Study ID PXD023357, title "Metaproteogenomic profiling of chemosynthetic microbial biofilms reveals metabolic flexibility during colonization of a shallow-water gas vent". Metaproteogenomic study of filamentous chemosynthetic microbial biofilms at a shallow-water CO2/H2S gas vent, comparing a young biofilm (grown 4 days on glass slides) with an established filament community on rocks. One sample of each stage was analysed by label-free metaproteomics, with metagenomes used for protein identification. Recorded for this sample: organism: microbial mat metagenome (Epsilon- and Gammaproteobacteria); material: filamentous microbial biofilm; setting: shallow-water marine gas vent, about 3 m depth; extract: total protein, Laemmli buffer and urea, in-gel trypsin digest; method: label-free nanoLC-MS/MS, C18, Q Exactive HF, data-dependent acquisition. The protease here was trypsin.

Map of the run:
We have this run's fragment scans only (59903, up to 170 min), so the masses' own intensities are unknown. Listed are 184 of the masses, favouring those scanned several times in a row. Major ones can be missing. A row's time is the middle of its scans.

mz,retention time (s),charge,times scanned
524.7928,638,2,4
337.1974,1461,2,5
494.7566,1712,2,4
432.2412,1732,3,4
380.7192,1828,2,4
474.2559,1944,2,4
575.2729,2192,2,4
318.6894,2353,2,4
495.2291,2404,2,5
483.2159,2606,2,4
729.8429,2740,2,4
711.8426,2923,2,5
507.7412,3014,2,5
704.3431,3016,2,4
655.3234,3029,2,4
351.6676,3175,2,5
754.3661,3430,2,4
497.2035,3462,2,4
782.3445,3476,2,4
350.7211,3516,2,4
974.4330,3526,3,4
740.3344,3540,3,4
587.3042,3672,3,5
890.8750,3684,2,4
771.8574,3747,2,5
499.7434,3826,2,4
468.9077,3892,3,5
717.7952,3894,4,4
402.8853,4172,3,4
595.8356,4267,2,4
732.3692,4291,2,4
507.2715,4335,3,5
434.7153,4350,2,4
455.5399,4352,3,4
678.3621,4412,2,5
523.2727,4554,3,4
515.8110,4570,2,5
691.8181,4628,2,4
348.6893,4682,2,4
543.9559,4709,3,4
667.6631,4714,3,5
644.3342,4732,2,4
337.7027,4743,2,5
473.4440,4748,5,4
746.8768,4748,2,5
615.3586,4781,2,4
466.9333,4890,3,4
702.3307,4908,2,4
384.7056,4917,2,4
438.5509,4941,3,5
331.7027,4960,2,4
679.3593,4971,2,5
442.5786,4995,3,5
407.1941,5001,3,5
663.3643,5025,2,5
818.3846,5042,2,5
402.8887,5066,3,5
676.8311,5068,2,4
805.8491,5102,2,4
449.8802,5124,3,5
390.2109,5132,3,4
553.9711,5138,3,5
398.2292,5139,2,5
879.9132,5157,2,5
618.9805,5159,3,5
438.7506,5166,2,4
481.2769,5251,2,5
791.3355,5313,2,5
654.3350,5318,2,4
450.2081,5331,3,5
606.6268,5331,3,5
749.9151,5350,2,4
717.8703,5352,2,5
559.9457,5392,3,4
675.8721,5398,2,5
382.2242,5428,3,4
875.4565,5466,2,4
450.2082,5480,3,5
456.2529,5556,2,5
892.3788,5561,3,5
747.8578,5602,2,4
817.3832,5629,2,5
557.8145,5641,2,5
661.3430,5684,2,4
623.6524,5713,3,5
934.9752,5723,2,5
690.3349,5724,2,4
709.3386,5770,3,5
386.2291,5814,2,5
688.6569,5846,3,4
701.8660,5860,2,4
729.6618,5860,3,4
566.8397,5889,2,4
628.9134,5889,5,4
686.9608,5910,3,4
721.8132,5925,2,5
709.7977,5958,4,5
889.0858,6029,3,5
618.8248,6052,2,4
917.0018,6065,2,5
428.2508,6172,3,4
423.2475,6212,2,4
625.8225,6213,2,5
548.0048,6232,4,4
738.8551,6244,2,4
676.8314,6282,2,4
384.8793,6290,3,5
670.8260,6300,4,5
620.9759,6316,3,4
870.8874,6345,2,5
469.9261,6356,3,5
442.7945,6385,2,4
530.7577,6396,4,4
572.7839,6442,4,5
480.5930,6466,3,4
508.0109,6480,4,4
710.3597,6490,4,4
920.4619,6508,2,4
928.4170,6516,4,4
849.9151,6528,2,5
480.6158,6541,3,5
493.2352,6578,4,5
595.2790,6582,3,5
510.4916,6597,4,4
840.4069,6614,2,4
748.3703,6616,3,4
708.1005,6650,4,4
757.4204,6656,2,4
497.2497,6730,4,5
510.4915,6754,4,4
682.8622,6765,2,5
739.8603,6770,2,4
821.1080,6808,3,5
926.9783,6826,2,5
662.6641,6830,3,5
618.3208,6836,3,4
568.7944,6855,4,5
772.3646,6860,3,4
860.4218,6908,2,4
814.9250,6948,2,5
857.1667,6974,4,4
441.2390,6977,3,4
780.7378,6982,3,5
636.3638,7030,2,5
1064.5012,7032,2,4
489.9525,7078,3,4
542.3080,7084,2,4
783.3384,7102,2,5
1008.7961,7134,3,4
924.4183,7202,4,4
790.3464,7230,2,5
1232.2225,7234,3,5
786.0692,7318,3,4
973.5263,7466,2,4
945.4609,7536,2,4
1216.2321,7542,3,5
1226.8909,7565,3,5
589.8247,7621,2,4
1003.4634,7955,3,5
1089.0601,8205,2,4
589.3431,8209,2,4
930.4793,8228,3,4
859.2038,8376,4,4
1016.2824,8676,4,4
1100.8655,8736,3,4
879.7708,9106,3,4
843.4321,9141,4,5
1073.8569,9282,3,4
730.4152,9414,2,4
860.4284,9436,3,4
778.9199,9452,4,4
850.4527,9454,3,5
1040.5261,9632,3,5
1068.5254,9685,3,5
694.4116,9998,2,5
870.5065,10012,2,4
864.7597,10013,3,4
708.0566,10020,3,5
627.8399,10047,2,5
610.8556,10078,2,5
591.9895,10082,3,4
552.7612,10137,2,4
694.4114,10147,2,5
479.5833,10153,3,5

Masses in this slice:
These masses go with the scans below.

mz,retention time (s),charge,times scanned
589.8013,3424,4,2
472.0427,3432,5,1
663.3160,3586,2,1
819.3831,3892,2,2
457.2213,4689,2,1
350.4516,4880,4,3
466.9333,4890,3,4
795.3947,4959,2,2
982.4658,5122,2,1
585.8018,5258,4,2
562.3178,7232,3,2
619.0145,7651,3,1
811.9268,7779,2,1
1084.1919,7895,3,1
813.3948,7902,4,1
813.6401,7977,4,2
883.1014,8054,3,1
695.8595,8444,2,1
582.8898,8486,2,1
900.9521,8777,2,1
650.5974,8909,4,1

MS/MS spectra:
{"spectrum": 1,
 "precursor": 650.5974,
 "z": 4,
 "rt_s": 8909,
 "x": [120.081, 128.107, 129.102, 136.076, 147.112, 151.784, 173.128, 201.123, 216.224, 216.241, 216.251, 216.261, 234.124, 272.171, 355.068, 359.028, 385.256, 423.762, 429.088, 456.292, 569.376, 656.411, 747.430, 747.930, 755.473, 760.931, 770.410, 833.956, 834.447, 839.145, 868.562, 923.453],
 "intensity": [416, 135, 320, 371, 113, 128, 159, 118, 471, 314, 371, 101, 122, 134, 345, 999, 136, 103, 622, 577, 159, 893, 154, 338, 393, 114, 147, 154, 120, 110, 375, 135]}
Interpretation: VTLRGENM(ox)YNFFDKLVSIALPR
Probability: 0.90
Matched peaks: {"272.171": "y2", "385.256": "y3", "456.292": "y4", "569.376": "y5", "656.411": "y6", "755.473": "y7", "868.562": "y8", "201.123": "b2", "770.410": "b7", "173.128": "a2", "120.081": "imm(F)", "136.076": "imm(Y)"}

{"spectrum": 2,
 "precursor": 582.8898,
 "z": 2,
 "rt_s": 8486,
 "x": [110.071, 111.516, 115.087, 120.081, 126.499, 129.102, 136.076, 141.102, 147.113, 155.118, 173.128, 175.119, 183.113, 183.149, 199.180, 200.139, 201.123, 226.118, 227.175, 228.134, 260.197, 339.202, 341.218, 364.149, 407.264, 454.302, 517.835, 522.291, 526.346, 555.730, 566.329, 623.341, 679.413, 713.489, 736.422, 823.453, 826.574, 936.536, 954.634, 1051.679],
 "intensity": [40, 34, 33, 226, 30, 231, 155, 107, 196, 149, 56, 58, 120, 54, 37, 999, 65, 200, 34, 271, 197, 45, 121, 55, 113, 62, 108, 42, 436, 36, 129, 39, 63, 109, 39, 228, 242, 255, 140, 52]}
Interpretation: IPQINILLLK
Probability: 0.99
Matched peaks: {"147.113": "y1", "260.197": "y2", "713.489": "y6", "826.574": "y7", "954.634": "y8", "1051.679": "y9", "526.346": "y9++", "339.202": "b3", "566.329": "b5", "679.413": "b6", "129.102": "y1-H2O", "517.835": "y9-NH3++", "183.149": "a2", "341.218": "internal INI", "454.302": "internal INIL"}

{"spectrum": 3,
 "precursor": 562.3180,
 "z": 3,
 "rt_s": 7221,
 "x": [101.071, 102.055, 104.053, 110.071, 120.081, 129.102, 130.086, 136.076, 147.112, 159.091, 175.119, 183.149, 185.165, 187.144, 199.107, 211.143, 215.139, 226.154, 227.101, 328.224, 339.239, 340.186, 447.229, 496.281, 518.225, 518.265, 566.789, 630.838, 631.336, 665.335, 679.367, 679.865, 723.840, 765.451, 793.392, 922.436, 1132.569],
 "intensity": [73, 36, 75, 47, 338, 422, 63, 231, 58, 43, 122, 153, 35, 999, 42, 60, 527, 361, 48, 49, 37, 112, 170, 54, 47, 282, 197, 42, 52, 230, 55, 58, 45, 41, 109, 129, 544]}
Interpretation: no confident match

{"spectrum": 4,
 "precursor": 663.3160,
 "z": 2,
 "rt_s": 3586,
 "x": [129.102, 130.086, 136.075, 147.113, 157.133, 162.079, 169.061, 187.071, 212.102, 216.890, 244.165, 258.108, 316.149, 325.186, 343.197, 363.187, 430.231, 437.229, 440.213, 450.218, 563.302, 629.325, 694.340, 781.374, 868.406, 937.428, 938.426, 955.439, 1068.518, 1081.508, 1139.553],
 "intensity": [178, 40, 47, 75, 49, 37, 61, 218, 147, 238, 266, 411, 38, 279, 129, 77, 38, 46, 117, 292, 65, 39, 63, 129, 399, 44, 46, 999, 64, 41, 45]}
Interpretation: EGAISSSM(ox)ISAEK
Probability: 0.99
Matched peaks: {"147.113": "y1", "694.340": "y6", "781.374": "y7", "868.406": "y8", "955.439": "y9", "1068.518": "y10", "1139.553": "y11", "187.071": "b2", "258.108": "b3", "129.102": "y1-H2O", "130.086": "y1-NH3", "937.428": "y9-H2O", "169.061": "b2-H2O", "440.213": "b5-H2O", "938.426": "y9-H2O iso1"}

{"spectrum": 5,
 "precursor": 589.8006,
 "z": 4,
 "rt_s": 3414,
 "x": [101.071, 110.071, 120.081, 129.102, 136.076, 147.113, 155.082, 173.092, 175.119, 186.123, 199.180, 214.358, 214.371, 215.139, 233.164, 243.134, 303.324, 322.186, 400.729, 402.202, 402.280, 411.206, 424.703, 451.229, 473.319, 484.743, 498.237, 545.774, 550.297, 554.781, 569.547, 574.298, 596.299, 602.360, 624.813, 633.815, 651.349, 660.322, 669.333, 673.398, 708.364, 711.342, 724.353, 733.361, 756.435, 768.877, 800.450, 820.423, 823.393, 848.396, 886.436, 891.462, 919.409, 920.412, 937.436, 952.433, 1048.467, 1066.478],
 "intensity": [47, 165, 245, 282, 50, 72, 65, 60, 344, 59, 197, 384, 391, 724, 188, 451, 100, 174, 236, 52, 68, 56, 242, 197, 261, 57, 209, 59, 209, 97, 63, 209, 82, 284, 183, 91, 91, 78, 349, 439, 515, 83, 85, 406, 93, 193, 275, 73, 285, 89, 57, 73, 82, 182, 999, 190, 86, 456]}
Interpretation: EAPREQHFITGAQAM(ox)AEAVKR
Probability: 0.99
Matched peaks: {"175.119": "y1", "402.280": "y3", "473.319": "y4", "602.360": "y5", "673.398": "y6", "820.423": "y7", "891.462": "y8", "574.298": "y11++", "624.813": "y12++", "711.342": "b6", "848.396": "b7", "424.703": "b7++", "498.237": "b8++", "554.781": "b9++", "633.815": "b11++", "669.333": "b12++", "733.361": "b13++", "768.877": "b14++", "756.435": "y7-CH4SO", "402.202": "y7-NH3++", "545.774": "b9-H2O++", "596.299": "b10-H2O++", "660.322": "b12-H2O++", "724.353": "b13-H2O++", "173.092": "a2", "101.071": "imm(Q)", "110.071": "imm(H)", "120.081": "imm(F)"}

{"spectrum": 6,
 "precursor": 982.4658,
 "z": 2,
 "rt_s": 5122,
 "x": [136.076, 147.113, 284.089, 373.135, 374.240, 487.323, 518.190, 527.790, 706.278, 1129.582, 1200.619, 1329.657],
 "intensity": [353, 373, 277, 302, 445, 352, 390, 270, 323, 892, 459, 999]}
Interpretation: EDGAYVEAGENDNLIVQK
Probability: 0.90
Matched peaks: {"147.113": "y1", "374.240": "y3", "487.323": "y4", "1129.582": "y10", "1200.619": "y11", "1329.657": "y12", "373.135": "b4", "284.089": "b3-H2O", "518.190": "b5-H2O", "136.076": "imm(Y)"}

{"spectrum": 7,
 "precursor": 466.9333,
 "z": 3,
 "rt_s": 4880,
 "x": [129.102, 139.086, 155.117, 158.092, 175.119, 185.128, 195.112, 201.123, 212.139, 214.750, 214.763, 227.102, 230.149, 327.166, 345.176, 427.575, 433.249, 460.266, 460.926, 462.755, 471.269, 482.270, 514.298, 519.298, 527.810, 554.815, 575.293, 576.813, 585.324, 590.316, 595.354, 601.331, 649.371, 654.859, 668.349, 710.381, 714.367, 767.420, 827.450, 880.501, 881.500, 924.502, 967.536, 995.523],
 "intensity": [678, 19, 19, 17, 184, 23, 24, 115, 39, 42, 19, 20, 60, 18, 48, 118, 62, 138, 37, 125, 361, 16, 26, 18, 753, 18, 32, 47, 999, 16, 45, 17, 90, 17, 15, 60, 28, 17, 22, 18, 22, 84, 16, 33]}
Interpretation: TKDIPIRDWVR
Probability: 0.99
Matched peaks: {"175.119": "y1", "460.266": "y3", "575.293": "y4", "471.269": "y7++", "527.810": "y8++", "585.324": "y9++", "649.371": "y10++", "433.249": "y10+++", "230.149": "b2", "345.176": "b3", "158.092": "y1-NH3", "714.367": "y5-NH3", "827.450": "y6-NH3", "924.502": "y7-NH3", "462.755": "y7-NH3++", "519.298": "y8-NH3++", "576.813": "y9-NH3++", "212.139": "b2-H2O", "327.166": "b3-H2O", "460.926": "p-H2O+++", "482.270": "internal PIRD", "668.349": "internal PIRDW", "767.420": "internal PIRDWV"}

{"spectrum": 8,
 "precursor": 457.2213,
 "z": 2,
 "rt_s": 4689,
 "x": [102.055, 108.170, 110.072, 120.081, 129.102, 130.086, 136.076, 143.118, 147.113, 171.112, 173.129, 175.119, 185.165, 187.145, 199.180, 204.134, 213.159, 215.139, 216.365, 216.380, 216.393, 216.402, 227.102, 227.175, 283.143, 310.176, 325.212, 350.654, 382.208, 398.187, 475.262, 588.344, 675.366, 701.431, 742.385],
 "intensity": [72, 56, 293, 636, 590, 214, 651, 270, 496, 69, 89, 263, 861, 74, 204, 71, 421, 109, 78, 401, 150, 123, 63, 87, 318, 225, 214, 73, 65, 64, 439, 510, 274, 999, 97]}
Interpretation: not identified

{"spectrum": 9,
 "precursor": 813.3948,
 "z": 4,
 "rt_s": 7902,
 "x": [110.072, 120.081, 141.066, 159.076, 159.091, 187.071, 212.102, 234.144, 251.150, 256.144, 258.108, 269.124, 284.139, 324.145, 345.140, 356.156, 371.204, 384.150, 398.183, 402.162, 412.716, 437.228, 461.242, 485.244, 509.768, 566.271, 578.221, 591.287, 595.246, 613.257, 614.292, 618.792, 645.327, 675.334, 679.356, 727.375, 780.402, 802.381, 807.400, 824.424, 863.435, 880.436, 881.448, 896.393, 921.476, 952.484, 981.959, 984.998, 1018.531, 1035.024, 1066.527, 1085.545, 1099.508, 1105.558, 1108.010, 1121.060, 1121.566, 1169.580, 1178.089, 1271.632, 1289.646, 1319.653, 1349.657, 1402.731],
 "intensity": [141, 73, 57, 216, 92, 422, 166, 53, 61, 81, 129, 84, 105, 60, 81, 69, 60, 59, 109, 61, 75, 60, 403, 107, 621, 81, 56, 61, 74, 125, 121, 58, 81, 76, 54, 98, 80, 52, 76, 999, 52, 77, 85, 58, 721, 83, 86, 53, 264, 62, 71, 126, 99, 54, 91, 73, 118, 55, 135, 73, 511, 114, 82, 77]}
Interpretation: GEASGPNPWNATTLEWHLPSSPPPLENHSK
Probability: 0.99
Matched peaks: {"234.144": "y2", "371.204": "y3", "485.244": "y4", "614.292": "y5", "727.375": "y6", "824.424": "y7", "412.716": "y7++", "921.476": "y8", "461.242": "y8++", "1018.531": "y9", "509.768": "y9++", "1105.558": "y10", "1289.646": "y12", "645.327": "y12++", "1402.731": "y13", "863.435": "y15++", "1035.024": "y18++", "1085.545": "y19++", "1121.060": "y20++", "1178.089": "y21++", "1319.653": "y23++", "187.071": "b2", "258.108": "b3", "345.140": "b4", "402.162": "b5", "613.257": "b7", "896.393": "b9", "807.400": "y7-NH3", "1271.632": "y12-H2O", "1169.580": "y21-NH3++", "384.150": "b5-H2O", "595.246": "b7-H2O", "1108.010": "b21-H2O++", "159.076": "a2", "212.102": "internal PN", "251.150": "internal HL", "256.144": "internal PW-CO", "269.124": "internal GPN", "284.139": "internal PW", "324.145": "internal WH", "356.156": "internal SGPN", "398.183": "internal NPW", "437.228": "internal WHL", "566.271": "internal LEWH", "591.287": "internal PLENH", "110.072": "imm(H)", "159.091": "imm(W)", "1121.566": "y20++ iso1"}

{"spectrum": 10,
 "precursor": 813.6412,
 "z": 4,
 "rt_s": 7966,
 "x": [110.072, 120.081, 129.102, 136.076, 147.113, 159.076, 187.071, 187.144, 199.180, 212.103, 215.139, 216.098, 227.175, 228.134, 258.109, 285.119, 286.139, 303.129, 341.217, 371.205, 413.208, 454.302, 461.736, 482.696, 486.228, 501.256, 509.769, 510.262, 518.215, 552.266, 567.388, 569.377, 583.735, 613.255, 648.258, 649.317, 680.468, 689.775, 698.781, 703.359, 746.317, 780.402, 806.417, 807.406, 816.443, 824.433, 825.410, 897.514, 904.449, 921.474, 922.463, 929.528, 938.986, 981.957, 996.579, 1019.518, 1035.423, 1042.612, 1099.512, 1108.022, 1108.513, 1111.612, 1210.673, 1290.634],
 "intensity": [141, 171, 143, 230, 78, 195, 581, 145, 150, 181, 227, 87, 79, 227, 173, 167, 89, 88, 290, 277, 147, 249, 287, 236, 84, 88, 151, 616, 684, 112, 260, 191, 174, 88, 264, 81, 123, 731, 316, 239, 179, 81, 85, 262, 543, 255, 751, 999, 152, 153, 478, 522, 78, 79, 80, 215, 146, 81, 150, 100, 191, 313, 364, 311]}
Against scan 9, this peptide measures about 0.99 Da heavier. Shared peaks include scan 9's b2, b3, b7 and y3. Shifted by that mass, divided by the ion's charge: scan 9's y4 to 486.228, y7 to 825.410, y7++ to 413.208, y8 to 922.463, y8++ to 461.736.
Interpretation: GEASGPNPWNATTLEWHLPSSPPPLEN(deam)HSK
Probability: 0.90
Matched peaks: {"147.113": "y1", "371.205": "y3", "486.228": "y4", "825.410": "y7", "413.208": "y7++", "922.463": "y8", "461.736": "y8++", "1019.518": "y9", "510.262": "y9++", "1290.634": "y12", "187.071": "b2", "258.109": "b3", "613.255": "b7", "129.102": "y1-H2O", "807.406": "y7-H2O", "904.449": "y8-H2O", "501.256": "y9-H2O++", "1108.022": "b21-H2O++", "1108.513": "b21-NH3++", "159.076": "a2", "216.098": "internal ASG", "552.266": "internal PPLEN(deam)", "649.317": "internal PPPLEN(deam)", "110.072": "imm(H)"}

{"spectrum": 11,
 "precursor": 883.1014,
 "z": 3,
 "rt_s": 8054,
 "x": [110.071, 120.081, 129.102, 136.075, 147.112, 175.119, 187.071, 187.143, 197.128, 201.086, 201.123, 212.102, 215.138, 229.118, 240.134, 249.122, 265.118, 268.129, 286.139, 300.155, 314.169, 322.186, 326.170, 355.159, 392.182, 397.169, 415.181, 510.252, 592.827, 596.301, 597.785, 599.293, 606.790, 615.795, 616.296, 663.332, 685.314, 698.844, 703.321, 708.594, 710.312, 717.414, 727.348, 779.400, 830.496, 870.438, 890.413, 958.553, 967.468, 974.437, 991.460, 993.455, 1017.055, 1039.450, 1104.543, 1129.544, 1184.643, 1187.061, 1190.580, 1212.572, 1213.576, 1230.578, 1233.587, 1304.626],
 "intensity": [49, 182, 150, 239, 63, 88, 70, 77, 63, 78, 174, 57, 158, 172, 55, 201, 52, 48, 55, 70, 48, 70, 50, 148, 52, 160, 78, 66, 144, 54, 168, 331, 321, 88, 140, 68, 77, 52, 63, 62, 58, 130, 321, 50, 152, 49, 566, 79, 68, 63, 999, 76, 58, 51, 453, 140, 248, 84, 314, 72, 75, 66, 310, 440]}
Interpretation: no peptide assigned

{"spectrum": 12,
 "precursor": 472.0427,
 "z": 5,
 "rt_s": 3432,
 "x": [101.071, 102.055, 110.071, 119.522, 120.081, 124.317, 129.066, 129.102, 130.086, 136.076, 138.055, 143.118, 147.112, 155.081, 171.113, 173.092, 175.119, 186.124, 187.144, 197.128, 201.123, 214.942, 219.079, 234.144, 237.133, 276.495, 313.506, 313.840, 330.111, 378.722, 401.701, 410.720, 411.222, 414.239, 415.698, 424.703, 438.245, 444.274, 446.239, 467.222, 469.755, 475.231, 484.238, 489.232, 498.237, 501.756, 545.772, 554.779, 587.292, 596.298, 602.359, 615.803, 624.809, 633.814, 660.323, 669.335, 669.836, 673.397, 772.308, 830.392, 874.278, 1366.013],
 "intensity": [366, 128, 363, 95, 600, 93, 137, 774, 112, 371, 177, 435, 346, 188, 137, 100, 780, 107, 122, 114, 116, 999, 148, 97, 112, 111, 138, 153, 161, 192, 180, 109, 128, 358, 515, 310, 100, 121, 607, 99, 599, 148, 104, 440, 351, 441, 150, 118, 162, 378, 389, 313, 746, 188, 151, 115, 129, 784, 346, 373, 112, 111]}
Same neutral mass as scan 5, in a different charge state and at about the same time. Recurring here: that scan's b7++, b8++, b9++, b11++, b12++, y1, y5 and y6.
Interpretation: EAPREQHFITGAQAM(ox)AEAVKR
Probability: 0.99
Matched peaks: {"175.119": "y1", "602.359": "y5", "673.397": "y6", "410.720": "y7++", "446.239": "y8++", "424.703": "b7++", "498.237": "b8++", "554.779": "b9++", "633.814": "b11++", "669.335": "b12++", "378.722": "y7-CH4SO++", "414.239": "y8-CH4SO++", "501.756": "y9-NH3++", "830.392": "b7-H2O", "415.698": "b7-H2O++", "489.232": "b8-H2O++", "545.772": "b9-H2O++", "596.298": "b10-H2O++", "624.809": "b11-H2O++", "660.323": "b12-H2O++", "102.055": "a1", "173.092": "a2", "129.066": "internal GA", "143.118": "internal AV-CO", "171.113": "internal AV", "219.079": "internal AM(ox)", "101.071": "imm(Q)", "110.071": "imm(H)", "120.081": "imm(F)", "669.836": "b12++ iso1"}

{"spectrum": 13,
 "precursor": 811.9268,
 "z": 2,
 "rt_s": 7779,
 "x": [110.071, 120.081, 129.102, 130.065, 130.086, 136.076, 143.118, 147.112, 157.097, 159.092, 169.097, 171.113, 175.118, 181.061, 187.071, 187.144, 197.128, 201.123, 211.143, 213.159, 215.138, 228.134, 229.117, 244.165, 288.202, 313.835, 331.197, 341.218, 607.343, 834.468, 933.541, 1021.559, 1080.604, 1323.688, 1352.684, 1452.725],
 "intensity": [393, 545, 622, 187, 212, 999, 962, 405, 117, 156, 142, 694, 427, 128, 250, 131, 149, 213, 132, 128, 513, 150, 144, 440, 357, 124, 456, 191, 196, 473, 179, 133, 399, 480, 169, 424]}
Interpretation: AVEGGEFVNLYLSPK
Probability: 0.99
Matched peaks: {"147.112": "y1", "244.165": "y2", "331.197": "y3", "607.343": "y5", "834.468": "y7", "933.541": "y8", "1080.604": "y9", "1323.688": "y12", "1452.725": "y13", "171.113": "b2", "129.102": "y1-H2O", "130.086": "y1-NH3", "143.118": "a2", "187.071": "internal EG", "201.123": "internal LS", "228.134": "internal NL", "229.117": "internal VE", "120.081": "imm(F)", "136.076": "imm(Y)"}

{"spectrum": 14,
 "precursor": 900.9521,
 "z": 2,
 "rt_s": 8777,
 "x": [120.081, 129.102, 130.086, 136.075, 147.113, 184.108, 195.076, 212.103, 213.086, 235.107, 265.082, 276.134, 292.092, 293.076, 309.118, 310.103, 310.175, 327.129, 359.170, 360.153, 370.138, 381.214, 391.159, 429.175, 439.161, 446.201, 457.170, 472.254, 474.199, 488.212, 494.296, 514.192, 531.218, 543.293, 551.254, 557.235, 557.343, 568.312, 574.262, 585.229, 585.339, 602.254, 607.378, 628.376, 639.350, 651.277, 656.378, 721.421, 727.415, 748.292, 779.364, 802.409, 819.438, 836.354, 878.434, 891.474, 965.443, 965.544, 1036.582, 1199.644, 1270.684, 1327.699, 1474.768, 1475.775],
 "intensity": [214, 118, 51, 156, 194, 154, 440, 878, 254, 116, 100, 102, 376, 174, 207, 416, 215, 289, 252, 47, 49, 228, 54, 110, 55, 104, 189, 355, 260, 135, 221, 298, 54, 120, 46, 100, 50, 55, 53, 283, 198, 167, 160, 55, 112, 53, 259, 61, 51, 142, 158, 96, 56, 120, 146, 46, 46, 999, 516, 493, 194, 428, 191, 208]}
Interpretation: NPDFGAYAPFNLLAYK
Probability: 0.99
Matched peaks: {"147.113": "y1", "310.175": "y2", "381.214": "y3", "494.296": "y4", "607.378": "y5", "721.421": "y6", "965.544": "y8", "1036.582": "y9", "1199.644": "y10", "1270.684": "y11", "1327.699": "y12", "1474.768": "y13", "212.103": "b2", "327.129": "b3", "474.199": "b4", "531.218": "b5", "602.254": "b6", "836.354": "b8", "129.102": "y1-H2O", "130.086": "y1-NH3", "195.076": "b2-NH3", "309.118": "b3-H2O", "310.103": "b3-NH3", "457.170": "b4-NH3", "514.192": "b5-NH3", "585.229": "b6-NH3", "748.292": "b7-NH3", "184.108": "a2", "446.201": "a4", "574.262": "a6", "213.086": "internal PD", "235.107": "internal AY", "276.134": "internal FGA", "359.170": "internal PFN", "360.153": "internal PDF", "391.159": "internal DFGA", "472.254": "internal PFNL", "488.212": "internal PDFGA", "585.339": "internal PFNLL", "651.277": "internal PDFGAY", "656.378": "internal PFNLLA", "120.081": "imm(F)", "136.075": "imm(Y)", "1475.775": "y13 iso1"}

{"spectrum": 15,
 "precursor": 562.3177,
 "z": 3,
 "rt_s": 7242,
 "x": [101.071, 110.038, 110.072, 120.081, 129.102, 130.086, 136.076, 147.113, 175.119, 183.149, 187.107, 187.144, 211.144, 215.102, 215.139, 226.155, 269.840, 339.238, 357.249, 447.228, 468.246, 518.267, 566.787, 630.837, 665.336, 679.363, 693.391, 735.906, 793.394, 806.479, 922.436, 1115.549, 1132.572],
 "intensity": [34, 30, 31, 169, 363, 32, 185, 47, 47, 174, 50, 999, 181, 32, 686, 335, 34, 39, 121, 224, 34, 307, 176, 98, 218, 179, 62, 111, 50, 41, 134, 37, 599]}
Interpretation: unknown

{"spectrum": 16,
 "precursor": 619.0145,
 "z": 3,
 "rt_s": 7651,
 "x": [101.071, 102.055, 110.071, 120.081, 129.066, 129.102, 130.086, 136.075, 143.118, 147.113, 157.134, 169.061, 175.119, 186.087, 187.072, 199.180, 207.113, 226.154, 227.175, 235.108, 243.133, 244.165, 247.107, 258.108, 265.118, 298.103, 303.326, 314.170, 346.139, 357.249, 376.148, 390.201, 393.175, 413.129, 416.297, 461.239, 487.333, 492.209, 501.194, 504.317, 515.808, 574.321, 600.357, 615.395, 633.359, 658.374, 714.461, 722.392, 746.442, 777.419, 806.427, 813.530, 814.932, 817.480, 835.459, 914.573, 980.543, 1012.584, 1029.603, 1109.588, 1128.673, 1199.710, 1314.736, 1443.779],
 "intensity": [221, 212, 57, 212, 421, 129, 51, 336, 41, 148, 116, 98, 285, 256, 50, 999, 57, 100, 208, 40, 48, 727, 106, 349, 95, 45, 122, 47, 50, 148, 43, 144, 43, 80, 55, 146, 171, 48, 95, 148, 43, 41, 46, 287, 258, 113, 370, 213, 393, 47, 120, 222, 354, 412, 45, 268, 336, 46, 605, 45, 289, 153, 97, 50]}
Interpretation: IIGQDEAVDTVVQAIKR
Probability: 0.99
Matched peaks: {"175.119": "y1", "416.297": "y3", "487.333": "y4", "615.395": "y5", "714.461": "y6", "813.530": "y7", "914.573": "y8", "1029.603": "y9", "1128.673": "y10", "1199.710": "y11", "600.357": "y11++", "1443.779": "y13", "722.392": "y13++", "814.932": "y15++", "227.175": "b2", "1012.584": "y9-NH3", "777.419": "y14-H2O++", "199.180": "a2", "186.087": "internal GQ", "101.071": "imm(Q)", "102.055": "imm(E)"}

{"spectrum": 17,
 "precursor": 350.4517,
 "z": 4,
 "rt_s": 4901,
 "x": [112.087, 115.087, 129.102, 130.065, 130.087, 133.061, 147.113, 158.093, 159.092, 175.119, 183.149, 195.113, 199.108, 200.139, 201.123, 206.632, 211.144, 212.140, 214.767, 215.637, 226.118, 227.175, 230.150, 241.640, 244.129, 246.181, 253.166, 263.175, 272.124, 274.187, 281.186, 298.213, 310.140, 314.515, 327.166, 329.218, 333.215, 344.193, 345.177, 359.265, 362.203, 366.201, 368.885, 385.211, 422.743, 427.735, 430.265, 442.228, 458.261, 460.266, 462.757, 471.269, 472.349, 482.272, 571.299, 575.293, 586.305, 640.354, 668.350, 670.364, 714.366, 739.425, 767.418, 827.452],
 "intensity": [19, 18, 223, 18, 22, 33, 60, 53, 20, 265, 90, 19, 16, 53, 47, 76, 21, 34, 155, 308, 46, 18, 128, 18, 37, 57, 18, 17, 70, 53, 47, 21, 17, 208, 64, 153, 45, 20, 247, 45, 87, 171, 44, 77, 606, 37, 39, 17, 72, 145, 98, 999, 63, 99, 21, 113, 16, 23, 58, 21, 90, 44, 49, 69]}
Same neutral mass as scan 7, at another charge and at about the same time. Recurring here: that scan's b2, b3, y1, y3, y4 and y7++.
Interpretation: TKDIPIRDWVR
Probability: 0.99
Matched peaks: {"175.119": "y1", "274.187": "y2", "460.266": "y3", "575.293": "y4", "366.201": "y5++", "422.743": "y6++", "471.269": "y7++", "314.515": "y7+++", "230.150": "b2", "345.177": "b3", "458.261": "b4", "158.093": "y1-NH3", "714.366": "y5-NH3", "827.452": "y6-NH3", "462.757": "y7-NH3++", "212.140": "b2-H2O", "327.166": "b3-H2O", "430.265": "a4", "183.149": "internal IP-CO", "211.144": "internal IP", "244.129": "internal KD", "482.272": "internal PIRD", "571.299": "internal IRDW", "668.350": "internal PIRDW", "767.418": "internal PIRDWV", "112.087": "imm(R-NH3)", "159.092": "imm(W)"}

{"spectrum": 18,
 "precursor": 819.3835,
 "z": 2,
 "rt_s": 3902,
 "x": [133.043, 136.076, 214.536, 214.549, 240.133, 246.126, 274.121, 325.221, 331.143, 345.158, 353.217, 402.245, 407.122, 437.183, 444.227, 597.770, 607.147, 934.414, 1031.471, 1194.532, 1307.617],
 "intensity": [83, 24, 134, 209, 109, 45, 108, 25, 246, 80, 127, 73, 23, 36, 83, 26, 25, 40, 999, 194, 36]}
Interpretation: VAC(cam)LYPDGGTSDVQR
Probability: 0.90
Matched peaks: {"402.245": "y3", "934.414": "y9", "1031.471": "y10", "1194.532": "y11", "597.770": "y11++", "1307.617": "y12", "331.143": "b3", "444.227": "b4", "246.126": "internal C(cam)L-CO", "274.121": "internal C(cam)L", "345.158": "internal AC(cam)L", "437.183": "internal C(cam)LY", "133.043": "imm(C(cam))", "136.076": "imm(Y)"}

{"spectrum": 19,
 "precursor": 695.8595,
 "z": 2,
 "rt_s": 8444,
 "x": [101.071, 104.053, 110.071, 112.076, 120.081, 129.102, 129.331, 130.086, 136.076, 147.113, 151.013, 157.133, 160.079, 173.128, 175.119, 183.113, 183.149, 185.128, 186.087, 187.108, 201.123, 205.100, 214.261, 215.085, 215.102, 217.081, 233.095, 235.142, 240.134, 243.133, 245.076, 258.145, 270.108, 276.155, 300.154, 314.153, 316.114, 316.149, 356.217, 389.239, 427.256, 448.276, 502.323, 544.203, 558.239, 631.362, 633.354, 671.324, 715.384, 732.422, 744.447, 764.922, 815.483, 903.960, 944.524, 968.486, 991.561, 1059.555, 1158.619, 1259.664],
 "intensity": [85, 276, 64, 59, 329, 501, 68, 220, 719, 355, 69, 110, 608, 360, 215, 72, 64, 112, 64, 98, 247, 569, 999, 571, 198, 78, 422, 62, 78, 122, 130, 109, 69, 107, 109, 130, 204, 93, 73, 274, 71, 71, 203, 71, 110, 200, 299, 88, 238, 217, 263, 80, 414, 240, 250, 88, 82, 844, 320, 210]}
Interpretation: MTVDEAIELIEK
Probability: 0.99
Matched peaks: {"147.113": "y1", "276.155": "y2", "389.239": "y3", "502.323": "y4", "631.362": "y5", "744.447": "y6", "815.483": "y7", "944.524": "y8", "1059.555": "y9", "1158.619": "y10", "1259.664": "y11", "233.095": "b2", "129.102": "y1-H2O", "130.086": "y1-NH3", "258.145": "y2-H2O", "215.085": "b2-H2O", "314.153": "b3-H2O", "205.100": "a2", "157.133": "internal AI-CO", "173.128": "internal TV-CO", "183.113": "internal TV-H2O", "185.128": "internal AI", "187.108": "internal VD-CO", "201.123": "internal TV", "215.102": "internal VD", "217.081": "internal DE-CO", "243.133": "internal IE", "245.076": "internal DE", "316.114": "internal DEA", "316.149": "internal TVD", "356.217": "internal IEL", "427.256": "internal AIEL", "104.053": "imm(M)"}

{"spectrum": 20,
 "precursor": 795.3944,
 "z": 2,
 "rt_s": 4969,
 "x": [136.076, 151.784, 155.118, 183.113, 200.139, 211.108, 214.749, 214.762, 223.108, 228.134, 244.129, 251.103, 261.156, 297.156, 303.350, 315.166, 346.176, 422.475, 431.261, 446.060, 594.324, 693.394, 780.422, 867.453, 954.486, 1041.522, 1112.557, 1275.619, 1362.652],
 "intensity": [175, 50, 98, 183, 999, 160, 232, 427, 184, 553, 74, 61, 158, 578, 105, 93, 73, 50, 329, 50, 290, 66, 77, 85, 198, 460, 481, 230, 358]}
Interpretation: NLSYASSSSVYGLNK
Probability: 0.99
Matched peaks: {"261.156": "y2", "431.261": "y4", "594.324": "y5", "693.394": "y6", "780.422": "y7", "867.453": "y8", "954.486": "y9", "1041.522": "y10", "1112.557": "y11", "1275.619": "y12", "1362.652": "y13", "228.134": "b2", "315.166": "b3", "244.129": "y2-NH3", "211.108": "b2-NH3", "297.156": "b3-H2O", "200.139": "a2", "223.108": "internal SY-CO", "251.103": "internal SY", "136.076": "imm(Y)"}

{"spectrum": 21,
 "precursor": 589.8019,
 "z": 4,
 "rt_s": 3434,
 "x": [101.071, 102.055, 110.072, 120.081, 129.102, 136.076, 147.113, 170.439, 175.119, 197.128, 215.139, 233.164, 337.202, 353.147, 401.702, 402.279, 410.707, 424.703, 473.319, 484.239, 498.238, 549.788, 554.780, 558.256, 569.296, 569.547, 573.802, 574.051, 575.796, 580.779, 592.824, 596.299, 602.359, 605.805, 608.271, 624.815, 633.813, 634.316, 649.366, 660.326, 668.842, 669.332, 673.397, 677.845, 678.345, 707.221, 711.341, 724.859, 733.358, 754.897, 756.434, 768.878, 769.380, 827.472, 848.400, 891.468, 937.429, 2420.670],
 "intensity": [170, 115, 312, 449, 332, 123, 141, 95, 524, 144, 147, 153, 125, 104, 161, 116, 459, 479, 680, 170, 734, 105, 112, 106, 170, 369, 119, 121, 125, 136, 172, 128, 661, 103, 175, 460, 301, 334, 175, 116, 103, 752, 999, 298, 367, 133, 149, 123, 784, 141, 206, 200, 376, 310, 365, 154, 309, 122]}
The same neutral mass as scan 12, in a different charge state and at about the same time. Shared peaks include that scan's b7++, b8++, b9++, b11++, b12++, y1, y5 and y6.
Interpretation: EAPREQHFITGAQAM(ox)AEAVKR
Probability: 0.99
Matched peaks: {"175.119": "y1", "402.279": "y3", "473.319": "y4", "602.359": "y5", "673.397": "y6", "337.202": "y6++", "891.468": "y8", "624.815": "y12++", "754.897": "y14++", "711.341": "b6", "848.400": "b7", "424.703": "b7++", "498.238": "b8++", "554.780": "b9++", "633.813": "b11++", "669.332": "b12++", "733.358": "b13++", "768.878": "b14++", "756.434": "y7-CH4SO", "827.472": "y8-CH4SO", "592.824": "y12-CH4SO++", "596.299": "b10-H2O++", "660.326": "b12-H2O++", "102.055": "a1", "573.802": "p-CH4SO++++", "197.128": "internal IT-H2O", "215.139": "internal IT", "101.071": "imm(Q)", "110.072": "imm(H)", "120.081": "imm(F)", "574.051": "p-CH4SO++++ iso1", "634.316": "b11++ iso1"}

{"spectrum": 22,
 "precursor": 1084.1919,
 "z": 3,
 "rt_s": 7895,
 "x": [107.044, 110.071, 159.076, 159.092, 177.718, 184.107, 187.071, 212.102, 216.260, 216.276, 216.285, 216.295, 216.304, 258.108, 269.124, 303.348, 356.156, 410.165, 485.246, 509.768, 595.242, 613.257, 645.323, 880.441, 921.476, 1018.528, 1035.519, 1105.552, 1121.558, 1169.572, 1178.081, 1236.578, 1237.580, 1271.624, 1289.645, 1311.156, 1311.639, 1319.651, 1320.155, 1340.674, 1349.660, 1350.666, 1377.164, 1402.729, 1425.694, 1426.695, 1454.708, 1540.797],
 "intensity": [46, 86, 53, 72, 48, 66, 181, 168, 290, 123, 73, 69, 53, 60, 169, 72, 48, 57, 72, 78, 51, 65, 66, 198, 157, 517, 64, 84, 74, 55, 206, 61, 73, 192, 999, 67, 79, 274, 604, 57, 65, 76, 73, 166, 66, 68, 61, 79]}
The same neutral mass as scan 9, at another charge and at about the same time. The peaks in common include that scan's y9, y9++, y10, y12, y12++, y13, y21++ and y23++.
Interpretation: GEASGPNPWNATTLEWHLPSSPPPLENHSK
Probability: 0.90
Matched peaks: {"485.246": "y4", "921.476": "y8", "1018.528": "y9", "509.768": "y9++", "1105.552": "y10", "1289.645": "y12", "645.323": "y12++", "1402.729": "y13", "1178.081": "y21++", "1319.651": "y23++", "187.071": "b2", "258.108": "b3", "613.257": "b7", "1271.624": "y12-H2O", "1169.572": "y21-NH3++", "595.242": "b7-H2O", "159.076": "a2", "184.107": "internal PN-CO", "212.102": "internal PN", "269.124": "internal GPN", "356.156": "internal SGPN", "110.071": "imm(H)", "159.092": "imm(W)", "1320.155": "y23++ iso1"}

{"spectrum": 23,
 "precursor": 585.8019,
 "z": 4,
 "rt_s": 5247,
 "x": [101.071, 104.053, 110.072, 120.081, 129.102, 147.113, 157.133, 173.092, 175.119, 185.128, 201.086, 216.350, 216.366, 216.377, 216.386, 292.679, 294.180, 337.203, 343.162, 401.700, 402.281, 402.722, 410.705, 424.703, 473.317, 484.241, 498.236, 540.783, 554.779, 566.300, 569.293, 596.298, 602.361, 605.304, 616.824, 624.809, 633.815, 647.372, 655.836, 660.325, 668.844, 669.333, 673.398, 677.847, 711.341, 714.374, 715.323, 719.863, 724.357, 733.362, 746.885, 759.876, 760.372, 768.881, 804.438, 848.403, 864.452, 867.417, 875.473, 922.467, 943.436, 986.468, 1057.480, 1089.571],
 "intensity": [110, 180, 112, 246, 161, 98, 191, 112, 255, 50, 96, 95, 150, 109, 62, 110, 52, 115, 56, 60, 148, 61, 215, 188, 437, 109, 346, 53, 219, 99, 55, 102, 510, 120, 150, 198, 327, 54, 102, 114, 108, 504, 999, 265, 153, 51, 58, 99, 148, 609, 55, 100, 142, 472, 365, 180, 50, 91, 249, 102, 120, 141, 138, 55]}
Against scan 5, this peptide measures about 15.99 Da lighter. The peaks in common include that scan's b12++, b13++, b14++, y1, y3, y4, y5 and y6. Shifted by that mass, divided by the ion's charge: scan 5's y7 to 804.438, y8 to 875.473, y11++ to 566.300, y12++ to 616.824.
Interpretation: EAPREQHFITGAQAMAEAVKR
Probability: 0.99
Matched peaks: {"175.119": "y1", "402.281": "y3", "473.317": "y4", "602.361": "y5", "673.398": "y6", "337.203": "y6++", "804.438": "y7", "402.722": "y7++", "875.473": "y8", "566.300": "y11++", "616.824": "y12++", "201.086": "b2", "711.341": "b6", "848.403": "b7", "424.703": "b7++", "498.236": "b8++", "554.779": "b9++", "605.304": "b10++", "633.815": "b11++", "669.333": "b12++", "733.362": "b13++", "768.881": "b14++", "292.679": "y5-H2O++", "596.298": "b10-H2O++", "624.809": "b11-H2O++", "660.325": "b12-H2O++", "724.357": "b13-H2O++", "759.876": "b14-H2O++", "760.372": "b14-NH3++", "173.092": "a2", "101.071": "imm(Q)", "104.053": "imm(M)", "110.072": "imm(H)", "120.081": "imm(F)"}

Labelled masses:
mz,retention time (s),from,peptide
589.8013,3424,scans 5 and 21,EAPREQHFITGAQAM(ox)AEAVKR
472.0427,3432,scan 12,EAPREQHFITGAQAM(ox)AEAVKR
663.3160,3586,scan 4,EGAISSSM(ox)ISAEK
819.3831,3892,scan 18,VAC(cam)LYPDGGTSDVQR
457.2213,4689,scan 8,unknown
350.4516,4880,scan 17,TKDIPIRDWVR
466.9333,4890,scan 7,TKDIPIRDWVR
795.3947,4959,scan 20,NLSYASSSSVYGLNK
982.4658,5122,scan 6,EDGAYVEAGENDNLIVQK
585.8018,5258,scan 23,EAPREQHFITGAQAMAEAVKR
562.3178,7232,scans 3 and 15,unknown
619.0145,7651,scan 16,IIGQDEAVDTVVQAIKR
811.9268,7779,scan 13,AVEGGEFVNLYLSPK
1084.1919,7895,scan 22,GEASGPNPWNATTLEWHLPSSPPPLENHSK
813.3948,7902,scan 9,GEASGPNPWNATTLEWHLPSSPPPLENHSK
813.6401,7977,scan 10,GEASGPNPWNATTLEWHLPSSPPPLEN(deam)HSK
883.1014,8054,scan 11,unknown
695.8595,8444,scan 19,MTVDEAIELIEK
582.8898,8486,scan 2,IPQINILLLK
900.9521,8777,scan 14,NPDFGAYAPFNLLAYK
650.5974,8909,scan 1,VTLRGENM(ox)YNFFDKLVSIALPR